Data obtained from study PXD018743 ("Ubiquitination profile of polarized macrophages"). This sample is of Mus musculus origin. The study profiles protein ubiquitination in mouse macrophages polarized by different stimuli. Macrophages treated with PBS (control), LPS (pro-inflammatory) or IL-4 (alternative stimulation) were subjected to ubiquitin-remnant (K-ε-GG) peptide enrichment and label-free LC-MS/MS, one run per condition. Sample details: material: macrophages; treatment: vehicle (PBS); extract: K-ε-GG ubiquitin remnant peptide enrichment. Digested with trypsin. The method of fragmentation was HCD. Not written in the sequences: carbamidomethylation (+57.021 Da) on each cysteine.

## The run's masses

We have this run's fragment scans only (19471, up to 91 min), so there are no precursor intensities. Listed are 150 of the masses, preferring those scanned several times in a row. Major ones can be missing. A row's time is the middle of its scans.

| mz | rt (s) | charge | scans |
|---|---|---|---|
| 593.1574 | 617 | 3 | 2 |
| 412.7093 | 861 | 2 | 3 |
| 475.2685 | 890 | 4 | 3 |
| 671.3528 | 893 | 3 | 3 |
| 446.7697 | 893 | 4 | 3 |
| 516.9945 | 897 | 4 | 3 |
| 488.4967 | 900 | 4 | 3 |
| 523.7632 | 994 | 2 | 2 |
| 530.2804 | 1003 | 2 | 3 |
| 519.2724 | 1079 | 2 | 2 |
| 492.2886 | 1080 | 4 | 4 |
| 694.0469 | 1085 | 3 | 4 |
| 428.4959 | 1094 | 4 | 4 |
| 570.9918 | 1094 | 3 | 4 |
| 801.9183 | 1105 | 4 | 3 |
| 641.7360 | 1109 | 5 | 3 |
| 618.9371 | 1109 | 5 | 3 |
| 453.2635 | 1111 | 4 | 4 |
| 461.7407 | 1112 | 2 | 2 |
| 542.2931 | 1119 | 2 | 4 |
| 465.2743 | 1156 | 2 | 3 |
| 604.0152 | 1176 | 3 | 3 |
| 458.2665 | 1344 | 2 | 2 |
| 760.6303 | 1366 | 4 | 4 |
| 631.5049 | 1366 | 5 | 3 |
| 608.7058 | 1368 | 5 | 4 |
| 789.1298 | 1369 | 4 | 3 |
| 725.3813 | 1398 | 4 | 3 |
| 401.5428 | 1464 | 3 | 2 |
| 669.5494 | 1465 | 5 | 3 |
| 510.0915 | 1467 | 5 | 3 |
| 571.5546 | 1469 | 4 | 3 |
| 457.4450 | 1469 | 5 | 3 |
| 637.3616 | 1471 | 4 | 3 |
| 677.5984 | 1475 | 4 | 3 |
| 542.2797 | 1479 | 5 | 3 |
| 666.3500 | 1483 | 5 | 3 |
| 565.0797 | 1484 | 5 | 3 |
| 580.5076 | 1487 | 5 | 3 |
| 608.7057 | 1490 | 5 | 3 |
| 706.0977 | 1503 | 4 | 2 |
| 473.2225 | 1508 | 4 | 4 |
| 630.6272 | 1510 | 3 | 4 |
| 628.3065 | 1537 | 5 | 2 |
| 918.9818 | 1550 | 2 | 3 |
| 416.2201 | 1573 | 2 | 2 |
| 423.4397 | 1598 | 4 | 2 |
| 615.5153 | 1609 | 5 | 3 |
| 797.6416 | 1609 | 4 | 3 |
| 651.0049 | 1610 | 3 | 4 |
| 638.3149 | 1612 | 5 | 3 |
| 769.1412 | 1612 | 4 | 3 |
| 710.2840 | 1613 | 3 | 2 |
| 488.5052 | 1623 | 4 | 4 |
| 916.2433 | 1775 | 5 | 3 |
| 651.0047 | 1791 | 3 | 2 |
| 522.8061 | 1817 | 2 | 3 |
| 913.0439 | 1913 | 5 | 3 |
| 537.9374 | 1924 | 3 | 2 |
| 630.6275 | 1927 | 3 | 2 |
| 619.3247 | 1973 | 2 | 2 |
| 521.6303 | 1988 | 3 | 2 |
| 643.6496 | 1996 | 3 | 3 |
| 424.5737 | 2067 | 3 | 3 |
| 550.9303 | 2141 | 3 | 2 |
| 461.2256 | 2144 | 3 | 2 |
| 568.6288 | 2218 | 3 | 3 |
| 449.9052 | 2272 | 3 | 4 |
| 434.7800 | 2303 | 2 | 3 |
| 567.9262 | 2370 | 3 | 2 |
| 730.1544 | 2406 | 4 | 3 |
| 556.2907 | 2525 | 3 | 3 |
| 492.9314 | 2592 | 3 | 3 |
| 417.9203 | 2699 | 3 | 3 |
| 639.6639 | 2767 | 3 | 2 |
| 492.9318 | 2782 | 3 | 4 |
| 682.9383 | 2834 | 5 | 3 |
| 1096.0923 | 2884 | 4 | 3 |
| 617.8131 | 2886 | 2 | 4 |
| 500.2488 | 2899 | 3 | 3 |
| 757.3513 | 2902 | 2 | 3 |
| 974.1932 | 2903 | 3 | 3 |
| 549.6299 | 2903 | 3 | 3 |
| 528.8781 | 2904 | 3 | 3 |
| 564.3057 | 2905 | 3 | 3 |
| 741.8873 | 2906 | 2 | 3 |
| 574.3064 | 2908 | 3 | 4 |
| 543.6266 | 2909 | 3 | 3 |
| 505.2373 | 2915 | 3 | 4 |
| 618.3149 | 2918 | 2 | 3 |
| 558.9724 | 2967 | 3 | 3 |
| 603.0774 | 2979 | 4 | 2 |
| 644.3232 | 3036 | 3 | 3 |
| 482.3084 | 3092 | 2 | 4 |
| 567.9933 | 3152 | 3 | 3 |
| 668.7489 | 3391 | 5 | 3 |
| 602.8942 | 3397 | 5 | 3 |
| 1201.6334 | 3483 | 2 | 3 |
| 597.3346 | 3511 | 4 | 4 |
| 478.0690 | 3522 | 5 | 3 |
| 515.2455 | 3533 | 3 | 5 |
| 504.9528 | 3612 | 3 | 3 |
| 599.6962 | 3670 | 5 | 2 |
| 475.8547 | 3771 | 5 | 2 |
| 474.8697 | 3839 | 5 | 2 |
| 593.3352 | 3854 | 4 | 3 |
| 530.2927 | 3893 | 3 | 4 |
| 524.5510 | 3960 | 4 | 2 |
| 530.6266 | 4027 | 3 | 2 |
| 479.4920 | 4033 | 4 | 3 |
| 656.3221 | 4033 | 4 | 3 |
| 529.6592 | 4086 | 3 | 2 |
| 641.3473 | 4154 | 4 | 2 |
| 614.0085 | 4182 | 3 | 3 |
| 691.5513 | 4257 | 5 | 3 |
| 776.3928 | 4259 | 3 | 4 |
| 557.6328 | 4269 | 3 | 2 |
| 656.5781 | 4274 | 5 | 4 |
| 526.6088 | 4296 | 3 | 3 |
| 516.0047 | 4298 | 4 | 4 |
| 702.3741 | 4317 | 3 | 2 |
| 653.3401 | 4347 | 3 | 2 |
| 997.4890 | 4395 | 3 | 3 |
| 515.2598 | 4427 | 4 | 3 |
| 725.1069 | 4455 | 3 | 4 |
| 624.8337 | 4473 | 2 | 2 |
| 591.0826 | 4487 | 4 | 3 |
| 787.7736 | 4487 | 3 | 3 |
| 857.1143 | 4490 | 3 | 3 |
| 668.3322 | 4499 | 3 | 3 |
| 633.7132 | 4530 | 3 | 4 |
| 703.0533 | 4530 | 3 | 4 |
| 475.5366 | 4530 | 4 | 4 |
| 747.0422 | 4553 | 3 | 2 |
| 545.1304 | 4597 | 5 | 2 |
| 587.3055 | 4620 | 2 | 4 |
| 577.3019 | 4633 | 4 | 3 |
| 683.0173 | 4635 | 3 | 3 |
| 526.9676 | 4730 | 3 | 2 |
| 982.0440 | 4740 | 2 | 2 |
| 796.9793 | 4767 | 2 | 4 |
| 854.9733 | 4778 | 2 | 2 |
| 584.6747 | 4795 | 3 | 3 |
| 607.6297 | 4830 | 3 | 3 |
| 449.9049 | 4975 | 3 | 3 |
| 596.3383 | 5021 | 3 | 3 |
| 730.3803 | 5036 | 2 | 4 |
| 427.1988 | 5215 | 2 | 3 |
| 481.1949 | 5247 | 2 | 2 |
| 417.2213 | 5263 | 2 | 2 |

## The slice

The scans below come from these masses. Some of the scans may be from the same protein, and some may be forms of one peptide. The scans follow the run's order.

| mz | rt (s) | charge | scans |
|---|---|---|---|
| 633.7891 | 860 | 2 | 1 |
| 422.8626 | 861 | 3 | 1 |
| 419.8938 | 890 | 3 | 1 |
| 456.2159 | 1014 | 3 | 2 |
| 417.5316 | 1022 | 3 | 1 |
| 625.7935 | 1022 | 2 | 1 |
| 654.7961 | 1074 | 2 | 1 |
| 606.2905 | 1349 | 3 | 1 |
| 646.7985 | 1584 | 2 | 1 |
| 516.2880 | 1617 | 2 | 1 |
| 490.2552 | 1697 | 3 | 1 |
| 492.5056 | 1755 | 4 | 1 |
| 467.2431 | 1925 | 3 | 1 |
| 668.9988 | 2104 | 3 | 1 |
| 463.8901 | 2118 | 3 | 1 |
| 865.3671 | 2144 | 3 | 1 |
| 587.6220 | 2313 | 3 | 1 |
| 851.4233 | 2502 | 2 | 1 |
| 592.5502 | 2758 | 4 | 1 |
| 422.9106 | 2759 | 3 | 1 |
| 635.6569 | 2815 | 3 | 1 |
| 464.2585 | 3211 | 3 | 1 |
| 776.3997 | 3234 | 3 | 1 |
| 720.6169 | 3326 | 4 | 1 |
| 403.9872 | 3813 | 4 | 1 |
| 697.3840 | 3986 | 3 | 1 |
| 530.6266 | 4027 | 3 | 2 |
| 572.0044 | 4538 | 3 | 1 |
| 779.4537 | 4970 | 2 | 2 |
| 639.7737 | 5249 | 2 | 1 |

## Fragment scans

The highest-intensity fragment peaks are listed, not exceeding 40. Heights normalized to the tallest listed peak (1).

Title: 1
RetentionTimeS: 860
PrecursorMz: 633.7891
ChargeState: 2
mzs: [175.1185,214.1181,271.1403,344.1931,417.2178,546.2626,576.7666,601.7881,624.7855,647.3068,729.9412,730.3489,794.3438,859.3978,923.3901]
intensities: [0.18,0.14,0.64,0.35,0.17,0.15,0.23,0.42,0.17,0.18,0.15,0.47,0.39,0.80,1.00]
Peak assignments:
mz,ion
175.1185,y1
344.1931,b2
417.2178,y3
546.2626,y4
601.7881,precursor-CH4SO++
624.7855,precursor-H2O++
647.3068,y5
730.3489,y6-CH4SO
794.3438,y6
923.3901,y7
Leading candidate: TK(gg)EM(ox)TENQR
Certainty: confident, 99%

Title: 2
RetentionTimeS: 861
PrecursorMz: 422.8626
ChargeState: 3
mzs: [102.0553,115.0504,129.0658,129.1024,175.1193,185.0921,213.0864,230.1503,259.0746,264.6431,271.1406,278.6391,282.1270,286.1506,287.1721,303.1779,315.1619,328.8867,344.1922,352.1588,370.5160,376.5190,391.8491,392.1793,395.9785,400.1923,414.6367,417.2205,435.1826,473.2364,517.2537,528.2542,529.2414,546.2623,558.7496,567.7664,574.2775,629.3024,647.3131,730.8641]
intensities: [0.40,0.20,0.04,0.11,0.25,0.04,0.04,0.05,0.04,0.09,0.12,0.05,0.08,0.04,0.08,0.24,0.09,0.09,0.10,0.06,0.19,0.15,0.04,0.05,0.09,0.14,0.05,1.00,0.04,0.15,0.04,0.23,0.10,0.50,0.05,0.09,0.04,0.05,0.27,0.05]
The same neutral mass as scan 1, in a different charge state and at about the same time. Recurring here: scan 1's b2, y1, y3, y4 and y5.
Peak assignments:
mz,ion
102.0553,imm. E
175.1193,y1
286.1506,y2-NH3
303.1779,y2
344.1922,b2
352.1588,b5-H2O++
400.1923,y3-NH3
417.2205,y3
473.2364,b3
528.2542,y4-H2O
529.2414,y4-NH3
546.2623,y4
629.3024,y5-H2O
647.3131,y5
Leading candidate: TK(gg)EM(ox)TENQR
Certainty: confident, 99%

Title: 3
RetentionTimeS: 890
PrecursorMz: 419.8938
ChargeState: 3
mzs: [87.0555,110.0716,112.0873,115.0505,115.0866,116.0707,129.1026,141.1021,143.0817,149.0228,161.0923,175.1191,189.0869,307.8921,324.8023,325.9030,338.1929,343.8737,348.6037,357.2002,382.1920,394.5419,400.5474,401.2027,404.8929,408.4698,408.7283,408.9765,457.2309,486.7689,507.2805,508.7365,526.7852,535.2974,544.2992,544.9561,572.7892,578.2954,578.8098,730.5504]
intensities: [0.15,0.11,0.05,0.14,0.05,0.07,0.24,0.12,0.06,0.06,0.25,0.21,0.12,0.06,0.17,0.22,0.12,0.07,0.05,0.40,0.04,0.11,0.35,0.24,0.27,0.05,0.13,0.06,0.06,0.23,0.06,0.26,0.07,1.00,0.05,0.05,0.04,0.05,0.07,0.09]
Peak assignments:
mz,ion
87.0555,imm. N
112.0873,imm. R-NH3
161.0923,a2
175.1191,y1
189.0869,b2
357.2002,y8+++
486.7689,y7++
526.7852,y8-NH3++
535.2974,y8++
578.8098,y9++
Leading candidate: TSPSK(gg)RPNTR
Certainty: probable, 90%

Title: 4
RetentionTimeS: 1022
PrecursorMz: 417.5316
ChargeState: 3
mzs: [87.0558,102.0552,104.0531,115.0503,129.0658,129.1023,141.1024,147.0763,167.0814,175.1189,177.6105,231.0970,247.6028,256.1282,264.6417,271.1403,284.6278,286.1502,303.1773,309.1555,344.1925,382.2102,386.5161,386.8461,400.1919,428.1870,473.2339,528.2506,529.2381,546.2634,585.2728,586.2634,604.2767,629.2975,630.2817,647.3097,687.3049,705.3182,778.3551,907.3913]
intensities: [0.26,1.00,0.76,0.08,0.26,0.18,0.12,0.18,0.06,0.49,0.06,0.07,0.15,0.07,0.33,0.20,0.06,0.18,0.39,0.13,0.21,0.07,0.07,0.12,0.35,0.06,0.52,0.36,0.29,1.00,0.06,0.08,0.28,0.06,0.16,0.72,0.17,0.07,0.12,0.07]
Relative to scan 1, this peptide measures about 15.99 Da lighter. Recurring here: scan 1's b2, y1, y4 and y5. Shifted by that mass: that scan's y6 to 778.3551, y7 to 907.3913.
Peak assignments:
mz,ion
87.0558,imm. N
102.0552,imm. E
104.0531,imm. M
175.1189,y1
231.0970,TE internal
286.1502,y2-NH3
303.1773,y2
344.1925,b2
400.1919,y3-NH3
473.2339,b3
528.2506,y4-H2O
529.2381,y4-NH3
546.2634,y4
586.2634,b4-H2O
604.2767,b4
629.2975,y5-H2O
630.2817,y5-NH3
647.3097,y5
687.3049,b5-H2O
705.3182,b5
778.3551,y6
907.3913,y7
Leading candidate: TK(gg)EMTENQR
Certainty: confident, 99%

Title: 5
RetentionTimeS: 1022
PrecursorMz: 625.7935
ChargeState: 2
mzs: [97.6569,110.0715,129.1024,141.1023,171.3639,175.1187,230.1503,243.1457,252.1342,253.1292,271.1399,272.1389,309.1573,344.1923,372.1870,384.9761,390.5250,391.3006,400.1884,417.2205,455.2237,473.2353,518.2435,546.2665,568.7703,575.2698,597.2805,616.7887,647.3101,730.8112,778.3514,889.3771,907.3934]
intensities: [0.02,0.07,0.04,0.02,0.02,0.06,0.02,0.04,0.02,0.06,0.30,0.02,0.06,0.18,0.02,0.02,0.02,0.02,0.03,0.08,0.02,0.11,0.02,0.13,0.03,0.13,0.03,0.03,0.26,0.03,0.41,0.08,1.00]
Same neutral mass as scan 4, at another charge and at about the same time. Shared peaks include that scan's b2, b3, y1, y4, y5, y6 and y7.
Peak assignments:
mz,ion
175.1187,y1
344.1923,b2
372.1870,K(gg)E internal
417.2205,y3
455.2237,b3-H2O
473.2353,b3
546.2665,y4
575.2698,y8++
616.7887,precursor-H2O++
647.3101,y5
778.3514,y6
889.3771,y7-H2O
907.3934,y7
Leading candidate: TK(gg)EMTENQR
Certainty: confident, 99%

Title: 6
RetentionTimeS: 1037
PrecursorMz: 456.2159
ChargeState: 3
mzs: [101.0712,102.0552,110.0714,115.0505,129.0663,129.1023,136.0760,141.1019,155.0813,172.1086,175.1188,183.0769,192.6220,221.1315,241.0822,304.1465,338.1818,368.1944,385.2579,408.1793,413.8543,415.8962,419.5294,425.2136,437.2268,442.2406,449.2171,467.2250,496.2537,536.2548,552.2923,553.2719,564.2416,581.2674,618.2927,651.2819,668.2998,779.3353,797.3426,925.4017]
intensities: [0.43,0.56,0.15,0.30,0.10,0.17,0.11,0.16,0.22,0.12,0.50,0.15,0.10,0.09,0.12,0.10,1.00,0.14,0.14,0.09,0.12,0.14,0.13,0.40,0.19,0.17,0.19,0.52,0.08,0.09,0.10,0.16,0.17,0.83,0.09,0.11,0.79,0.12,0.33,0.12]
Peak assignments:
mz,ion
101.0712,a1
102.0552,imm. E
136.0760,imm. Y
172.1086,a2
175.1188,y1
183.0769,b2-NH3
338.1818,y2
425.2136,b3-NH3
442.2406,b3
449.2171,y3-H2O
467.2250,y3
552.2923,b4-H2O
553.2719,b4-NH3
564.2416,y4-NH3
581.2674,y4
668.2998,y5
779.3353,y6-H2O
797.3426,y6
925.4017,y7
Leading candidate: QAK(gg)QESNEYR
Certainty: confident, 99%

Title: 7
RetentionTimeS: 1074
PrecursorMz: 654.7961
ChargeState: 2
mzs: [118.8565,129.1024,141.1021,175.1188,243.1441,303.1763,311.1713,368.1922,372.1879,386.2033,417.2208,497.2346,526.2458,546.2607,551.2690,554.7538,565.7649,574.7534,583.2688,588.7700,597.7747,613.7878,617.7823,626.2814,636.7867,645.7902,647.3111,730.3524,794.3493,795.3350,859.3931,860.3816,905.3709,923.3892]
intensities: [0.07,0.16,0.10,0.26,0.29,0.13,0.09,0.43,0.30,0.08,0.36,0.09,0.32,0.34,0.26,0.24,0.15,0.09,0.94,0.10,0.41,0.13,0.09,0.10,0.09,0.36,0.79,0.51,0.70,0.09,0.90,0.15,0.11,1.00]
Against scan 2, this peptide measures about 42.01 Da heavier. The peaks in common include that scan's y1, y2, y3, y4 and y5. Moved by the same mass: that scan's b2 to 386.2033.
Peak assignments:
mz,ion
175.1188,y1
303.1763,y2
368.1922,b2-H2O
372.1879,K(gg)E internal
386.2033,b2
417.2208,y3
497.2346,b3-H2O
546.2607,y4
551.2690,y8-CH4SO++
574.7534,y8-NH3++
583.2688,y8++
645.7902,precursor-H2O++
647.3111,y5
730.3524,y6-CH4SO
794.3493,y6
859.3931,y7-CH4SO
905.3709,y7-H2O
923.3892,y7
Leading candidate: (ac)-TK(gg)EM(ox)TENQR
Certainty: confident, 99%

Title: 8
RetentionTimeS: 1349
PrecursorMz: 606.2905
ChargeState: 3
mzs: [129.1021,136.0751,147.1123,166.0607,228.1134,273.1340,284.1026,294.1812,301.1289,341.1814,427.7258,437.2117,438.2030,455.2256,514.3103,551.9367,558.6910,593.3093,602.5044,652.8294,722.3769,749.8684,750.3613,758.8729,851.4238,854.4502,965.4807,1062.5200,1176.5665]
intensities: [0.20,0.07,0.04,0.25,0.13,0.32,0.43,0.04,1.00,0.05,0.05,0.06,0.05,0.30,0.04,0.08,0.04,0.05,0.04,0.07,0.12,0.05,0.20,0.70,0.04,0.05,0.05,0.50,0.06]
Peak assignments:
mz,ion
129.1021,y1-H2O
136.0751,imm. Y
147.1123,y1
273.1340,a2
294.1812,y2
301.1289,b2
341.1814,PDK internal
455.2256,PDKN internal
551.9367,y13+++
652.8294,y10++
722.3769,y5
749.8684,y12-H2O++
750.3613,y12-NH3++
758.8729,y12++
851.4238,y6
1062.5200,y8
1176.5665,y9
Leading candidate: YHPDKNPNEGEK(gg)FK
Certainty: confident, 99%

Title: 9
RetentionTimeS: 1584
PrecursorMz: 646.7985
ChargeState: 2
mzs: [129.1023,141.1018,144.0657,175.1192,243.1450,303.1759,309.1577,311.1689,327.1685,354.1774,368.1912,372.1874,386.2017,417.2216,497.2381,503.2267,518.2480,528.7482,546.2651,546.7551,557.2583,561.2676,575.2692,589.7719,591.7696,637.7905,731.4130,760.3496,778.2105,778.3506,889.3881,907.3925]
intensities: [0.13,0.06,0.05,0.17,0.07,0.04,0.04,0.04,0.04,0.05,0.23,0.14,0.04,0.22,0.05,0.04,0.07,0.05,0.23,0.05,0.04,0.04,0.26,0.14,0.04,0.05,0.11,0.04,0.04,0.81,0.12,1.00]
Against scan 7, this peptide measures about 16.00 Da lighter. Recurring here: scan 7's b2, y1, y2, y3 and y4. Shifted by that mass, divided by the ion's charge: scan 7's y6 to 778.3506, y7 to 907.3925, y8++ to 575.2692.
Peak assignments:
mz,ion
144.0657,b1
175.1192,y1
303.1759,y2
354.1774,K(gg)E-H2O internal
368.1912,b2-H2O
372.1874,K(gg)E internal
386.2017,b2
417.2216,y3
497.2381,b3-H2O
503.2267,K(gg)EM internal
546.2651,y4
575.2692,y8++
637.7905,precursor-H2O++
760.3496,y6-H2O
778.3506,y6
889.3881,y7-H2O
907.3925,y7
Leading candidate: (ac)-TK(gg)EMTENQR
Certainty: confident, 99%

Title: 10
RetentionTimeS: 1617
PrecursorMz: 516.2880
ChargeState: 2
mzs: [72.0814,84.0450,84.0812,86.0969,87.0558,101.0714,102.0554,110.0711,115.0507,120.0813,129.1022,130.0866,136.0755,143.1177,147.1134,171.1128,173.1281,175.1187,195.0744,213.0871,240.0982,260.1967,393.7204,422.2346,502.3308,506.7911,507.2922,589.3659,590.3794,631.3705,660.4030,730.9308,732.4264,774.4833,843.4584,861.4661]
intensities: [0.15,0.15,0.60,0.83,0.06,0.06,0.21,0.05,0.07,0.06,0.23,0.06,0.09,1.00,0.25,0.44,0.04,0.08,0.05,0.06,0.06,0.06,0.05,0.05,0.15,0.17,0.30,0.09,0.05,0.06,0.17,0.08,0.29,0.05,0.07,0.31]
Peak assignments:
mz,ion
84.0450,imm. E-H2O
84.0812,imm. K-NH3
86.0969,imm. L/I
102.0554,imm. E
129.1022,y1-H2O
130.0866,y1-NH3
143.1177,a2
147.1134,y1
171.1128,b2
260.1967,y2
422.2346,y6-H2O++
502.3308,y3
507.2922,precursor-H2O++
631.3705,y4
732.4264,y5
843.4584,y6-H2O
861.4661,y6
Leading candidate: GLETEK(gg)IK
Certainty: probable, 95%

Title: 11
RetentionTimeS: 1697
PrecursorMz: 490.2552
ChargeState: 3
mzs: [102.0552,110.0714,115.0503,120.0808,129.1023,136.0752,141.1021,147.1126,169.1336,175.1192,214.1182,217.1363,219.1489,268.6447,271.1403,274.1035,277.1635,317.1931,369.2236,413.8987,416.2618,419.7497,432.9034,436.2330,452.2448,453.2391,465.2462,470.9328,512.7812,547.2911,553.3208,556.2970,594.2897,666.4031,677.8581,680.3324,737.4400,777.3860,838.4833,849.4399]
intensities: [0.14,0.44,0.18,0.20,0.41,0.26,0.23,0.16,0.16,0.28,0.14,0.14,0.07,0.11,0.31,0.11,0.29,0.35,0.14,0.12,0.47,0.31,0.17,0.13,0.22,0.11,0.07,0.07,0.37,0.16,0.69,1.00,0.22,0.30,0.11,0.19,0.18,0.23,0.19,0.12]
Peak assignments:
mz,ion
102.0552,imm. E
110.0714,imm. H
175.1192,y1
274.1035,SGE internal
277.1635,y5++
317.1931,y3
369.2236,y7++
416.2618,y4
419.7497,y8++
512.7812,y10++
547.2911,y11-H2O++
553.3208,y5
556.2970,y11++
666.4031,y6
737.4400,y7
838.4833,y8
Leading candidate: DK(gg)SGETALHVAAR
Certainty: confident, 99%

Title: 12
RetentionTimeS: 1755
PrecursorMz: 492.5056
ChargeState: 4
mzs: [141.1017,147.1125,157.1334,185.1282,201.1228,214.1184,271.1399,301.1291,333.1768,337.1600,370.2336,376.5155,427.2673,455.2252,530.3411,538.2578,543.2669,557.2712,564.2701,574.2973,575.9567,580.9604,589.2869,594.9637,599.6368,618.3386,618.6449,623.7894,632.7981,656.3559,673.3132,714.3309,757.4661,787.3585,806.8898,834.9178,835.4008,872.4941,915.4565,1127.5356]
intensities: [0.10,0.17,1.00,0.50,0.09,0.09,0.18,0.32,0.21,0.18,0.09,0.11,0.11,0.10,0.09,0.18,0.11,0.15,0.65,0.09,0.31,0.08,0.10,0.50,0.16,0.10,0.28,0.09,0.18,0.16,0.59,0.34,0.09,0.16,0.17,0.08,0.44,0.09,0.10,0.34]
Peak assignments:
mz,ion
147.1125,y1
157.1334,a2
185.1282,b2
301.1291,YH internal
333.1768,y3
337.1600,y6++
376.5155,y10+++
427.2673,ALK(gg) internal
455.2252,PDKN internal
543.2669,K(gg)YH internal
557.2712,y13+++
564.2701,y10++
594.9637,y14+++
618.6449,y15+++
623.7894,y11-H2O++
632.7981,y11++
656.3559,LK(gg)YH internal
673.3132,y6
714.3309,y12++
787.3585,y7
835.4008,y13++
915.4565,y8
1127.5356,y10
Leading candidate: LALK(gg)YHPDKNPNEGEK
Certainty: confident, 99%

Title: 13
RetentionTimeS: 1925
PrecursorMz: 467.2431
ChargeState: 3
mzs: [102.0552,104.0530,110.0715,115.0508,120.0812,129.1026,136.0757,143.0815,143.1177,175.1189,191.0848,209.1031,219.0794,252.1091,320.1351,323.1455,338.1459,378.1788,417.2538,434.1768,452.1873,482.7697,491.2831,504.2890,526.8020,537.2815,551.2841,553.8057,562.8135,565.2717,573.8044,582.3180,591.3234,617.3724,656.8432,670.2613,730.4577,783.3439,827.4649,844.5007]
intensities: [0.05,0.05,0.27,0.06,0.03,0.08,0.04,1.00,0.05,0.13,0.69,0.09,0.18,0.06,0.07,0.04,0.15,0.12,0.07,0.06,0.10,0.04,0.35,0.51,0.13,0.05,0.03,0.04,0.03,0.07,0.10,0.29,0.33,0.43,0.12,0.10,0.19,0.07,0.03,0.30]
Peak assignments:
mz,ion
102.0552,imm. E
104.0530,imm. M
110.0715,imm. H
175.1189,y1
191.0848,a2
209.1031,AH internal
219.0794,b2
252.1091,HN internal
320.1351,EAH-H2O internal
323.1455,AHN internal
338.1459,EAH internal
417.2538,y2
452.1873,EAHN internal
482.7697,y7-NH3++
491.2831,y7++
504.2890,y3
526.8020,y8++
582.3180,y9-H2O++
591.3234,y9++
617.3724,y4
656.8432,y10++
670.2613,b6
730.4577,y5
783.3439,b7
844.5007,y6
Leading candidate: SMEAHNILSK(gg)R
Certainty: confident, 99%

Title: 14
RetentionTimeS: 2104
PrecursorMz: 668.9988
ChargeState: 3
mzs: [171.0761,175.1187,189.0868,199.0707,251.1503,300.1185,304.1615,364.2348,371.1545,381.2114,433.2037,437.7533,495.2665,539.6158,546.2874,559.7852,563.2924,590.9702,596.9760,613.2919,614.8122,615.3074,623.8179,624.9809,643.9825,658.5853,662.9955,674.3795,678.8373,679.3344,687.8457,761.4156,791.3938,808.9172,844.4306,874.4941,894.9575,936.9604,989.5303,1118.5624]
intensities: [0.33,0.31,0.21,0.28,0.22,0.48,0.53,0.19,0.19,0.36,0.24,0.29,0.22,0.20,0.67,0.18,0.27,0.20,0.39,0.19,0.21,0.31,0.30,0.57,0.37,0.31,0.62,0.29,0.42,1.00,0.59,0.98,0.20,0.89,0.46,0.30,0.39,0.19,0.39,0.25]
Peak assignments:
mz,ion
175.1187,y1
189.0868,a2
199.0707,b2-H2O
300.1185,b3-H2O
304.1615,y2
371.1545,b4-H2O
381.2114,y6++
433.2037,y3
437.7533,y7++
495.2665,y8++
546.2874,y4
559.7852,y9++
563.2924,y13+++
596.9760,y14+++
613.2919,b5-H2O
614.8122,y10-H2O++
615.3074,y10-NH3++
623.8179,y10++
662.9955,precursor-H2O+++
674.3795,y5
678.8373,y11-H2O++
679.3344,y11-NH3++
687.8457,y11++
761.4156,y6
808.9172,y12++
844.4306,y13++
874.4941,y7
894.9575,y14++
989.5303,y8
1118.5624,y9
Leading candidate: ESTAK(gg)QQEDISKLEER
Certainty: confident, 99%

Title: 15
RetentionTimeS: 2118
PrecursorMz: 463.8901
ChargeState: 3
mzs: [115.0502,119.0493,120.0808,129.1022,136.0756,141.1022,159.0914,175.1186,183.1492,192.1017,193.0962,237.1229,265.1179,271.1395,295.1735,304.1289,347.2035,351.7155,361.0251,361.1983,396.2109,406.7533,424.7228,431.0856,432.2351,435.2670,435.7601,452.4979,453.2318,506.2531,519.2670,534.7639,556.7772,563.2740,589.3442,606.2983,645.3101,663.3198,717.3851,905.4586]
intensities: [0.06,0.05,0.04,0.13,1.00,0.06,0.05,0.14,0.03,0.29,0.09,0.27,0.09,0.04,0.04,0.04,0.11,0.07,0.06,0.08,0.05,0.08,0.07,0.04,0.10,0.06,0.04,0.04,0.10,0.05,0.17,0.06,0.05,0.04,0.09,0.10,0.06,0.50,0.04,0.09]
Peak assignments:
mz,ion
136.0756,imm. Y
159.0914,imm. W
175.1186,y1
237.1229,a2
265.1179,b2
304.1289,b3-H2O
361.1983,y2
432.2351,y3
453.2318,y7++
519.2670,y4
534.7639,y8++
563.2740,y9++
606.2983,y5
645.3101,y6-H2O
663.3198,y6
905.4586,y7
Leading candidate: YTGYK(gg)GSSAWR
Certainty: confident, 99%

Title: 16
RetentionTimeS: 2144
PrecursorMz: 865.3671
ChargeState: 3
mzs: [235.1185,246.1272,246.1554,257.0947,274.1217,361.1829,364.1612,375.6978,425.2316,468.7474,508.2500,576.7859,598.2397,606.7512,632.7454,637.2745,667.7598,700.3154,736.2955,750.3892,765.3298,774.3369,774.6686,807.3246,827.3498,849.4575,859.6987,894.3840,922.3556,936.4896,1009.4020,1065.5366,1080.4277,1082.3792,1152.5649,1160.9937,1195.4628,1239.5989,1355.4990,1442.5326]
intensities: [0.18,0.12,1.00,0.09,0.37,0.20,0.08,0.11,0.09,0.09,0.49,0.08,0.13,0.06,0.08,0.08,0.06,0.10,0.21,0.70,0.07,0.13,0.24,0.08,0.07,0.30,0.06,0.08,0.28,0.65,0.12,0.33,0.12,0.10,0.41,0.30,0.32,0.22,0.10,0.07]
Peak assignments:
mz,ion
235.1185,PH internal
246.1272,a2
246.1554,y2
274.1217,b2
361.1829,y3
364.1612,PHE internal
375.6978,y5++
425.2316,y6++
468.7474,y7++
508.2500,y4
576.7859,y9++
598.2397,b10++
637.2745,b5
700.3154,y11++
750.3892,y5
765.3298,b6
849.4575,y6
859.6987,precursor-NH3+++
894.3840,b7
936.4896,y7
1009.4020,b8
1065.5366,y8
1080.4277,b9
1152.5649,y9
1160.9937,y19++
1195.4628,b10
1239.5989,y10
1355.4990,b11
1442.5326,b12
Leading candidate: LCPHEQEDADCSSESVK(gg)FDAR
Certainty: confident, 99%

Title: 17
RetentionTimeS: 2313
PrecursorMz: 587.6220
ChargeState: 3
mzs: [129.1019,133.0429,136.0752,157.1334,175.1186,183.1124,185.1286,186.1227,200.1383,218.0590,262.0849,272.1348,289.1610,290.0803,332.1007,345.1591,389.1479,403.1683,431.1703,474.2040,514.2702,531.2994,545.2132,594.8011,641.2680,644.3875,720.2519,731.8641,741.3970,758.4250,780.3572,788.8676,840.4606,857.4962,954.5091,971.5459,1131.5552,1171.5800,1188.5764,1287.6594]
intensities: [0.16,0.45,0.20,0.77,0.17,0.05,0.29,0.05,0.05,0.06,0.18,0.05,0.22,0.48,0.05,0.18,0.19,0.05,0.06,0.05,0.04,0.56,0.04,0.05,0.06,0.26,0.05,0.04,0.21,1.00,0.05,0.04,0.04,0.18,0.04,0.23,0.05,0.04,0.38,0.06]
Peak assignments:
mz,ion
133.0429,imm. C(cam)
157.1334,a2
175.1186,y1
185.1286,b2
218.0590,GC internal
262.0849,CE-CO internal
272.1348,y2-NH3
289.1610,y2
290.0803,CE internal
332.1007,GCN internal
345.1591,b3
389.1479,CEV internal
431.1703,VGCN internal
474.2040,b4
514.2702,y3-NH3
531.2994,y3
594.8011,y9++
644.3875,y4
741.3970,y5-NH3
758.4250,y5
780.3572,y12-NH3++
788.8676,y12++
840.4606,y6-NH3
857.4962,y6
954.5091,y7-NH3
971.5459,y7
1131.5552,y8
1171.5800,y9-NH3
1188.5764,y9
1287.6594,y10
Leading candidate: ALCEVGCNVNIK(gg)NR
Certainty: confident, 99%

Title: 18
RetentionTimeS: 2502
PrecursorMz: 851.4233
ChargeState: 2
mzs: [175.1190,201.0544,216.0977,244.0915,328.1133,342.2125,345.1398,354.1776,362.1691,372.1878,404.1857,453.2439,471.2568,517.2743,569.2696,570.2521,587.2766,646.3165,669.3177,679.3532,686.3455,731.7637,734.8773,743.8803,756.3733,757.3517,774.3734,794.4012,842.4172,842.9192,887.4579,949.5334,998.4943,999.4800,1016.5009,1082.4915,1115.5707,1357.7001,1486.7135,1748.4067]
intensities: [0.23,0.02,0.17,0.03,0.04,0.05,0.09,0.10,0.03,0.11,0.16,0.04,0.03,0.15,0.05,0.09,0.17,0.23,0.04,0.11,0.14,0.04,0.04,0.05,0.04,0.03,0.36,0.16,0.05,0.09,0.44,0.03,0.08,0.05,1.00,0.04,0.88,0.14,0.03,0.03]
Peak assignments:
mz,ion
175.1190,y1
216.0977,b2
244.0915,NE internal
328.1133,b3-NH3
342.2125,K(gg)V internal
345.1398,b3
354.1776,EK(gg)-H2O internal
372.1878,EK(gg) internal
404.1857,y3
453.2439,EK(gg)V-H2O internal
471.2568,EK(gg)V internal
517.2743,y4
569.2696,b4-H2O
570.2521,b4-NH3
587.2766,b4
646.3165,y5
669.3177,b5-NH3
679.3532,y10++
686.3455,b5
734.8773,y11-H2O++
743.8803,y11++
756.3733,y6-H2O
757.3517,y6-NH3
774.3734,y6
842.4172,precursor-H2O++
842.9192,precursor-NH3++
887.4579,y7
998.4943,y8-H2O
999.4800,y8-NH3
1016.5009,y8
1115.5707,y9
1357.7001,y10
Leading candidate: TNEK(gg)VELQELNDR
Certainty: confident, 99%

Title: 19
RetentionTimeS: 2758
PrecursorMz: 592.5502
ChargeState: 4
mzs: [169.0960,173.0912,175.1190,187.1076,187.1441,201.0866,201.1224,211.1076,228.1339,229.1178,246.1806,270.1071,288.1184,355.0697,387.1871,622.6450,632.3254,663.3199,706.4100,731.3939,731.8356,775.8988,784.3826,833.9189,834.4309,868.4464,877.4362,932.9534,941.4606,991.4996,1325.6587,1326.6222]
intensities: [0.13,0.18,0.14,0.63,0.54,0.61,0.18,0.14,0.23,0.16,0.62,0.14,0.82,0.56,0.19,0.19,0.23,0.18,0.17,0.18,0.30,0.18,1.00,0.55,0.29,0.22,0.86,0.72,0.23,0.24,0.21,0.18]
Peak assignments:
mz,ion
169.0960,b2-H2O
173.0912,AE-CO internal
187.1076,b2
201.0866,AE internal
201.1224,EV-CO internal
211.1076,EV-H2O internal
228.1339,VQ internal
229.1178,EV internal
246.1806,y2
270.1071,SAE-H2O internal
288.1184,SAE internal
387.1871,b4
632.3254,y5
663.3199,y11++
731.3939,y6
784.3826,y12++
833.9189,y13++
868.4464,y7
877.4362,y14++
932.9534,b16++
941.4606,y15++
Leading candidate: VSAEVQSVK(gg)EEQAHVEQEVK
Certainty: confident, 99%

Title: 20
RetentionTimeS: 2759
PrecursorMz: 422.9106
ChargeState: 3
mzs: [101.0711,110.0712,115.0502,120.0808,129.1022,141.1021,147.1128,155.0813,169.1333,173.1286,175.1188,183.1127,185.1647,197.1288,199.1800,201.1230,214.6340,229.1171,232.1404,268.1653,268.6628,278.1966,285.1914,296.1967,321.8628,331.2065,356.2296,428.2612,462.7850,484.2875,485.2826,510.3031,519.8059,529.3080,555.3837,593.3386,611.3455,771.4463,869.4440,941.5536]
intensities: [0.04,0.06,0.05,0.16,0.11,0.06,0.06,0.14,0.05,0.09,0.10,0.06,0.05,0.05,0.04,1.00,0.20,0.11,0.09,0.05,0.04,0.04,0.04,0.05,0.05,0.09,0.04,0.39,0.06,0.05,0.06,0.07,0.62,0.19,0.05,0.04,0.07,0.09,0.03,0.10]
Peak assignments:
mz,ion
155.0813,PG internal
169.1333,PV-CO internal
175.1188,y1
197.1288,PV internal
201.1230,a2
214.6340,y4++
229.1171,b2
232.1404,y2
268.1653,LPG internal
331.2065,y3
356.2296,LK(gg) internal
428.2612,y4
510.3031,PGLK(gg) internal
519.8059,y9++
529.3080,y5
771.4463,y6
941.5536,y8
Leading candidate: DLPGLK(gg)TPVGR
Certainty: confident, 99%

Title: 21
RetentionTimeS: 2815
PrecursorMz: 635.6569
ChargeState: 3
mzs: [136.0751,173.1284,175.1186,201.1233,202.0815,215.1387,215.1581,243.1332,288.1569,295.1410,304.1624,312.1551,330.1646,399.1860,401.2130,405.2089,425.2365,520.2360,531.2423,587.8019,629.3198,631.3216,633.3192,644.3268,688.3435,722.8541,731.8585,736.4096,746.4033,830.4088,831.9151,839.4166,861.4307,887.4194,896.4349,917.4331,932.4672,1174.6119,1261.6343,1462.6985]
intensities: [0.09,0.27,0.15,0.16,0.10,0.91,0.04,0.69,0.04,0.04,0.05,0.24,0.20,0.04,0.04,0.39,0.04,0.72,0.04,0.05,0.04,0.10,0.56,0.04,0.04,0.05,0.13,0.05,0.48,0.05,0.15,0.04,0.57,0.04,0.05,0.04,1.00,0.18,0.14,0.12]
Peak assignments:
mz,ion
173.1284,SI-CO internal
175.1186,y1
201.1233,SI internal
202.0815,SN internal
215.1387,a2
243.1332,b2
288.1569,SIS internal
304.1624,y2
312.1551,b3-H2O
330.1646,b3
401.2130,SK(gg)A internal
405.2089,y3
425.2365,b4-H2O
520.2360,y4
587.8019,y9++
631.3216,y10++
633.3192,y5
644.3268,b6
688.3435,y11++
722.8541,y12-H2O++
731.8585,y12++
746.4033,y6
831.9151,y14++
861.4307,y7
896.4349,y15++
932.4672,y8
1174.6119,y9
1261.6343,y10
1462.6985,y12
Leading candidate: IESISNSK(gg)ADLIDTER
Certainty: confident, 99%

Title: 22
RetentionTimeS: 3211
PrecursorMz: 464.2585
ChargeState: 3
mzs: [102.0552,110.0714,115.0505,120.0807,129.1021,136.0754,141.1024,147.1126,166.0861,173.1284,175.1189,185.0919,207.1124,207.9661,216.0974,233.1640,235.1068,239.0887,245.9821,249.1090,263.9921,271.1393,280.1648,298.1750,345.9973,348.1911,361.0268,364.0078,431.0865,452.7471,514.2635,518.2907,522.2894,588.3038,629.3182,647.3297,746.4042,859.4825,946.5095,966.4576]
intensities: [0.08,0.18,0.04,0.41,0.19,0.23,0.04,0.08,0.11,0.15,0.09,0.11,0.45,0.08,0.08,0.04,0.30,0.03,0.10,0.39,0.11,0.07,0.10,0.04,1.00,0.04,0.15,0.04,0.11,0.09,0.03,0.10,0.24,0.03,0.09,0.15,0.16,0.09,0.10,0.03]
Peak assignments:
mz,ion
102.0552,imm. E
120.0807,imm. F
129.1021,y1-H2O
147.1126,y1
207.1124,a2
235.1068,b2
280.1648,IPS-H2O internal
298.1750,IPS internal
348.1911,b3
514.2635,b5-H2O
518.2907,y3
522.2894,y8++
629.3182,y4-H2O
647.3297,y4
746.4042,y5
859.4825,y6
946.5095,y7
Leading candidate: SFIPSLVEK(gg)EK
Certainty: confident, 99%

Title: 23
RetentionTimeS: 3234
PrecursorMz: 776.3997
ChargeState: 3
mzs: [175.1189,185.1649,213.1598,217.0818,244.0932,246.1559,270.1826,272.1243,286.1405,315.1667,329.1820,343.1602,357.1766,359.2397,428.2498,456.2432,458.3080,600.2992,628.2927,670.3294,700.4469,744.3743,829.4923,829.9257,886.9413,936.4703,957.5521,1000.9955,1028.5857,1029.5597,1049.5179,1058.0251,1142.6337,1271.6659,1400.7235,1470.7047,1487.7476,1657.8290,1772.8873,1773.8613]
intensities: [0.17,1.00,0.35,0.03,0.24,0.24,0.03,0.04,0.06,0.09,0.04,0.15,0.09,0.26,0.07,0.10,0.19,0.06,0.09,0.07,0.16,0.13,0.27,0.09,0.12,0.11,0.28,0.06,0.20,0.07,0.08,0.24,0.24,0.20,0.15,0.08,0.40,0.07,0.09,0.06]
Peak assignments:
mz,ion
175.1189,y1
185.1649,a2
213.1598,b2
217.0818,SE internal
244.0932,EN internal
246.1559,y2
270.1826,b3
272.1243,VDG internal
286.1405,GEV internal
343.1602,GGEV internal
357.1766,LGGE internal
359.2397,y3
428.2498,a5
456.2432,b5
458.3080,y4
670.3294,b7
700.4469,y5
744.3743,y12++
829.4923,y6
886.9413,y15++
936.4703,y16++
957.5521,y7
1000.9955,y17++
1028.5857,y8
1049.5179,y19-NH3++
1058.0251,y19++
1142.6337,y9
1271.6659,y10
1400.7235,y11
1470.7047,y12-NH3
1487.7476,y12
1657.8290,y14
1772.8873,y15
Leading candidate: VLGGEVDGLSEENAQEK(gg)VLAR
Certainty: confident, 99%

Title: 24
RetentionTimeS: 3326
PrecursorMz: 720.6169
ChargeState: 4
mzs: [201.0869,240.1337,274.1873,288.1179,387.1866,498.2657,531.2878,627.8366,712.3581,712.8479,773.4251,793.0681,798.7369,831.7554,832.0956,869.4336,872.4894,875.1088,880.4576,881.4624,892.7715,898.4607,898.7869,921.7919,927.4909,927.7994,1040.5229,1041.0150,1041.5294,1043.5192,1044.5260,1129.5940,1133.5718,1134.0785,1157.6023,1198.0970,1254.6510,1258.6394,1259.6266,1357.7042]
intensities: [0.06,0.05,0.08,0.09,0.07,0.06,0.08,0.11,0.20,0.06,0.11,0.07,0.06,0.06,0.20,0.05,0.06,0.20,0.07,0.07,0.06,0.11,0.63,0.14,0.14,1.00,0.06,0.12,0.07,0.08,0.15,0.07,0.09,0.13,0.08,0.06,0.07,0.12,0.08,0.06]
Relative to scan 19, this peptide measures about 512.27 Da heavier. Shared peaks include that scan's b4. Shifted by that mass, divided by the ion's charge: scan 19's y12++ to 1040.5229 (y16++ here), y14++ to 1133.5718 (y18++ here).
Peak assignments:
mz,ion
240.1337,b3-H2O
274.1873,y2
288.1179,SAE internal
387.1866,b4
531.2878,y4
773.4251,y5
798.7369,y19+++
831.7554,y20+++
869.4336,b22+++
872.4894,y6
898.4607,y22+++
1040.5229,y16++
1129.5940,y8
1133.5718,y18++
1134.0785,y18++ 13C
1258.6394,y9
1357.7042,y10
Leading candidate: VSAEVQSVKEEQAHVEQEVK(gg)QEVR
Certainty: confident, 99%

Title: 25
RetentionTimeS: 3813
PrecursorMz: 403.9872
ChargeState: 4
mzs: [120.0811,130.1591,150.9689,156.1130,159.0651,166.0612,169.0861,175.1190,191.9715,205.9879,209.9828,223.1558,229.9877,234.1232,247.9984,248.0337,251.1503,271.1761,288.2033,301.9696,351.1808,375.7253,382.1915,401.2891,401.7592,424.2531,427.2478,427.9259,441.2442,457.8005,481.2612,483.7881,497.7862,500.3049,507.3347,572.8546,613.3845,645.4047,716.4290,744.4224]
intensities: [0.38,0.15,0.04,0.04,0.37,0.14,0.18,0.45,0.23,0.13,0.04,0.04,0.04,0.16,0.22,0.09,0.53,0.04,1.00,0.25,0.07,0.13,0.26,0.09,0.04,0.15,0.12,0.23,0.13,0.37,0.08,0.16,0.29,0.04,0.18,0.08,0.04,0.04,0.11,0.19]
Peak assignments: no assignments
Leading candidate: unassigned

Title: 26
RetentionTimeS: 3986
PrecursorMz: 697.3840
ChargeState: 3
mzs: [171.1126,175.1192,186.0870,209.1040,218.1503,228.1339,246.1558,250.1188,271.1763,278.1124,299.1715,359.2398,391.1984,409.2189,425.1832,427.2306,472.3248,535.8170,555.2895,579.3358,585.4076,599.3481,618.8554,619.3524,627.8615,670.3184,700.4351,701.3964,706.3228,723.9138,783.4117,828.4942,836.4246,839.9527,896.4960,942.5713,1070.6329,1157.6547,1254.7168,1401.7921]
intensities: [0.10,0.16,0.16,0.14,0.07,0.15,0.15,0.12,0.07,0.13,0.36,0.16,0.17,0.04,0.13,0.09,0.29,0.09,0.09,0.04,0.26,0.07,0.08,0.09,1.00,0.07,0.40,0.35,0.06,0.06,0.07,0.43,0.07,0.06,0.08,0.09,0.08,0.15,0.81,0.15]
Peak assignments:
mz,ion
171.1126,b2
175.1192,y1
186.0870,GQ internal
228.1339,LN internal
246.1558,y2
250.1188,NY-CO internal
271.1763,a3
278.1124,NY internal
299.1715,b3
359.2398,y3
391.1984,LNY internal
409.2189,PSK(gg)-H2O internal
425.1832,NYF internal
427.2306,PSK(gg) internal
472.3248,y4
535.8170,y8++
555.2895,PSK(gg)Q internal
579.3358,y9++
585.4076,y5
618.8554,y10-H2O++
619.3524,y10-NH3++
627.8615,y10++
670.3184,PSK(gg)QD internal
700.4351,y6
701.3964,y11++
828.4942,y7
836.4246,b7
839.9527,y13++
896.4960,y14++
1070.6329,y8
1157.6547,y9
1254.7168,y10
1401.7921,y11
Leading candidate: IGQLNYFPSK(gg)QDILLAR
Certainty: confident, 99%

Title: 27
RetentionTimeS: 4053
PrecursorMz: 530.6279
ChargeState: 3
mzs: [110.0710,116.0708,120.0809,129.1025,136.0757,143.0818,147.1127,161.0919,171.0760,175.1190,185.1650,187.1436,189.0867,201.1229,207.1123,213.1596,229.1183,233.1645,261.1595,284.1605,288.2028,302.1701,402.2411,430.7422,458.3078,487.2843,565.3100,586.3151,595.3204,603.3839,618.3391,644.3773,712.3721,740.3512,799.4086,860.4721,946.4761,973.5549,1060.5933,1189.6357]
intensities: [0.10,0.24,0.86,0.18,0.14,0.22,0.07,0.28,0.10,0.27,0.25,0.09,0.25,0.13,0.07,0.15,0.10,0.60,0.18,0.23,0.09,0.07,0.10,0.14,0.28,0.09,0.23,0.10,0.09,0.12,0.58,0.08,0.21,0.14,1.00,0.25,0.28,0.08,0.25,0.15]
Peak assignments:
mz,ion
161.0919,a2
171.0760,b2-H2O
175.1190,y1
189.0867,b2
284.1605,b3-H2O
288.2028,y2
302.1701,b3
430.7422,y6++
458.3078,y4
487.2843,y7++
586.3151,y9-H2O++
595.3204,y9++
618.3391,y5
860.4721,y6
973.5549,y7
1060.5933,y8
1189.6357,y9
Leading candidate: STLVESLK(gg)CGLLR
Certainty: confident, 99%

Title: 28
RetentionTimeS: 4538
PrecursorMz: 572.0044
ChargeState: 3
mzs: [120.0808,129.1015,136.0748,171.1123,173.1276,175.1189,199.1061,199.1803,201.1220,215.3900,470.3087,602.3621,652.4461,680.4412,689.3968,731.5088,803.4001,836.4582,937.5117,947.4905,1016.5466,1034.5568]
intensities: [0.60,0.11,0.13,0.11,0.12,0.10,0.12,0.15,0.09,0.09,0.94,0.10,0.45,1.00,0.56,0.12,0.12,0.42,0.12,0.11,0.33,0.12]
Peak assignments:
mz,ion
120.0808,imm. F
171.1123,PT-CO internal
173.1276,IS-CO internal
175.1189,y1
199.1061,PT internal
201.1220,IS internal
470.3087,b4
602.3621,y5
652.4461,a6
680.4412,b6
689.3968,y6
836.4582,y7
937.5117,y8
1016.5466,y9-H2O
1034.5568,y9
Leading candidate: RISLPLPTFSSLNLR
Certainty: confident, 99%

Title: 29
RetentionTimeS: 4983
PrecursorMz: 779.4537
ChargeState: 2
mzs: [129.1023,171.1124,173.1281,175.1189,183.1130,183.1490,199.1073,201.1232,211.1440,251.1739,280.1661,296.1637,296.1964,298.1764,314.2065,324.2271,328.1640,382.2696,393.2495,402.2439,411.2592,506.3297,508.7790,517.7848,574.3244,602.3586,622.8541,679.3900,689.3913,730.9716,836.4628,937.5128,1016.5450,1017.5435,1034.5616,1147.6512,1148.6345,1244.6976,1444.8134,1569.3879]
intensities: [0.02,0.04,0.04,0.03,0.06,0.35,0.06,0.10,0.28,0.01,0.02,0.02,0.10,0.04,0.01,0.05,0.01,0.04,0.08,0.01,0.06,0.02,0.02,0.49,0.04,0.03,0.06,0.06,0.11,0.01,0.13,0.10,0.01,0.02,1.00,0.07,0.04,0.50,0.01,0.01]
Against scan 28, this peptide measures about 156.10 Da lighter. Shared peaks include that scan's y1, y5, y6, y7, y8 and y9. Moved by the same mass: that scan's b4 to 314.2065 (b3 here).
Peak assignments:
mz,ion
171.1124,PT-CO internal
173.1281,a2
175.1189,y1
183.1130,b2-H2O
183.1490,LP-CO internal
199.1073,PT internal
201.1232,b2
211.1440,LP internal
280.1661,SLP-H2O internal
296.1964,b3-H2O
298.1764,SLP internal
314.2065,b3
324.2271,LPL internal
393.2495,b4-H2O
402.2439,y3
411.2592,b4
506.3297,b5-H2O
508.7790,y9-H2O++
517.7848,y9++
574.3244,y10++
602.3586,y5
622.8541,y11++
679.3900,y12++
689.3913,y6
836.4628,y7
937.5128,y8
1016.5450,y9-H2O
1017.5435,y9-NH3
1034.5616,y9
1147.6512,y10
1244.6976,y11
1444.8134,y13
Leading candidate: ISLPLPTFSSLNLR
Certainty: confident, 99%

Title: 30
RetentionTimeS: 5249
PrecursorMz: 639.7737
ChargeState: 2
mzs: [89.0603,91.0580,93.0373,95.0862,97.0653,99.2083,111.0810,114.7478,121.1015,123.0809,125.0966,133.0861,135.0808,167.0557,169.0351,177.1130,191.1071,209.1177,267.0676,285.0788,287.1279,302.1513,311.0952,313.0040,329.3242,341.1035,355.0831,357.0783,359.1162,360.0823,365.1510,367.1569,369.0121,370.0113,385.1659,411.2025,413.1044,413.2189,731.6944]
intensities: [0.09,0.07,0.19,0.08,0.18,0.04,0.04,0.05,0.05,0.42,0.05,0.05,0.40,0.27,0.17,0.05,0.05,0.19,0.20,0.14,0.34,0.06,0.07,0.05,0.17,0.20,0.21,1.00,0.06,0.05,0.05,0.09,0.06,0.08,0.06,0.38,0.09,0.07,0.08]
Peak assignments: no assignments
Leading candidate: no confident match

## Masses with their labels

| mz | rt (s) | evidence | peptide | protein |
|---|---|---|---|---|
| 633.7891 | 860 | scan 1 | TK(gg)EM(ox)TENQR | Msr1 |
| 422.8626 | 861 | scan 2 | TK(gg)EM(ox)TENQR | Msr1 |
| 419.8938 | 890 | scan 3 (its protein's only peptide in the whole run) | TSPSK(gg)RPNTR | Erbin (rests on one peptide) |
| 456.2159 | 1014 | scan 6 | QAK(gg)QESNEYR | Vim |
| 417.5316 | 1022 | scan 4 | TK(gg)EMTENQR | Msr1 |
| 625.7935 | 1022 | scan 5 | TK(gg)EMTENQR | Msr1 |
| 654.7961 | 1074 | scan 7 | (ac)-TK(gg)EM(ox)TENQR | Msr1 |
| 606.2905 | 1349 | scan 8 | YHPDKNPNEGEK(gg)FK | Dnaja1 |
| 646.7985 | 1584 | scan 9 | (ac)-TK(gg)EMTENQR | Msr1 |
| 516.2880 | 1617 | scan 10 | GLETEK(gg)IK | Dapk1 |
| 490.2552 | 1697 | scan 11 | DK(gg)SGETALHVAAR | Dapk1 |
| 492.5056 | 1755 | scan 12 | LALK(gg)YHPDKNPNEGEK | Dnaja1 |
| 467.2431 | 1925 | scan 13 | SMEAHNILSK(gg)R | Ssu72 |
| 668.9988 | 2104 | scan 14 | ESTAK(gg)QQEDISKLEER | Msr1 |
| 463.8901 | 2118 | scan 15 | YTGYK(gg)GSSAWR | Ero1b |
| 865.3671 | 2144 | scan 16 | LCPHEQEDADCSSESVK(gg)FDAR | Msr1 |
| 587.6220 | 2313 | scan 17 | ALCEVGCNVNIK(gg)NR | Dapk1 |
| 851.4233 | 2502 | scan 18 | TNEK(gg)VELQELNDR | Vim (or a close relative) |
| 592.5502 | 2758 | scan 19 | VSAEVQSVK(gg)EEQAHVEQEVK | Msr1 |
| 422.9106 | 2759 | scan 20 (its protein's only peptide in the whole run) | DLPGLK(gg)TPVGR | Rufy3 (rests on one peptide) |
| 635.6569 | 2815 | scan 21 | IESISNSK(gg)ADLIDTER | Msr1 |
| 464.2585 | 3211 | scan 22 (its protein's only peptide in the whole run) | SFIPSLVEK(gg)EK | Bop1 (rests on one peptide) |
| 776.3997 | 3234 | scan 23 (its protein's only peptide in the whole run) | VLGGEVDGLSEENAQEK(gg)VLAR | Rmi1 (rests on one peptide) |
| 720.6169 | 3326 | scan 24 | VSAEVQSVKEEQAHVEQEVK(gg)QEVR | Msr1 |
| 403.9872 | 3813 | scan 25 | unknown | - |
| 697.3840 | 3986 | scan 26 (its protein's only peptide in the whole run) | IGQLNYFPSK(gg)QDILLAR | Gna12 (rests on one peptide) |
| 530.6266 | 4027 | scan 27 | STLVESLK(gg)CGLLR | Dapk1 |
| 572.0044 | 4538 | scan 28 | RISLPLPTFSSLNLR | Vim |
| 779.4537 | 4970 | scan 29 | ISLPLPTFSSLNLR | Vim |
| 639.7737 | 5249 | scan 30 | unknown | - |

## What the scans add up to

- Scans 1, 2, 4, 5, 7, 9, 14, 16, 19, 21 and 24: 6 peptides of Macrophage scavenger receptor types I and II (Msr1, P30204). These scans cover residues 2-31, 129-144, 207-222 and 226-249 of its 458 residues.
- Scans 6, 18, 28 and 29: 4 peptides of Vimentin (Vim, P20152). These scans cover residues 101-113, 311-320 and 410-424 of its 466 residues. 1 of the peptides could also come from a close relative.
- Scans 8 and 12: 2 peptides of DnaJ homolog subfamily A member 1 (Dnaja1, P63037). These scans cover residues 29-46 of its 397 residues.
- Scans 10, 11, 17 and 27: 4 peptides of Death-associated protein kinase 1 (Dapk1, Q80YE7). These scans cover residues 442-454, 496-509, 701-713 and 1200-1207 of its 1442 residues.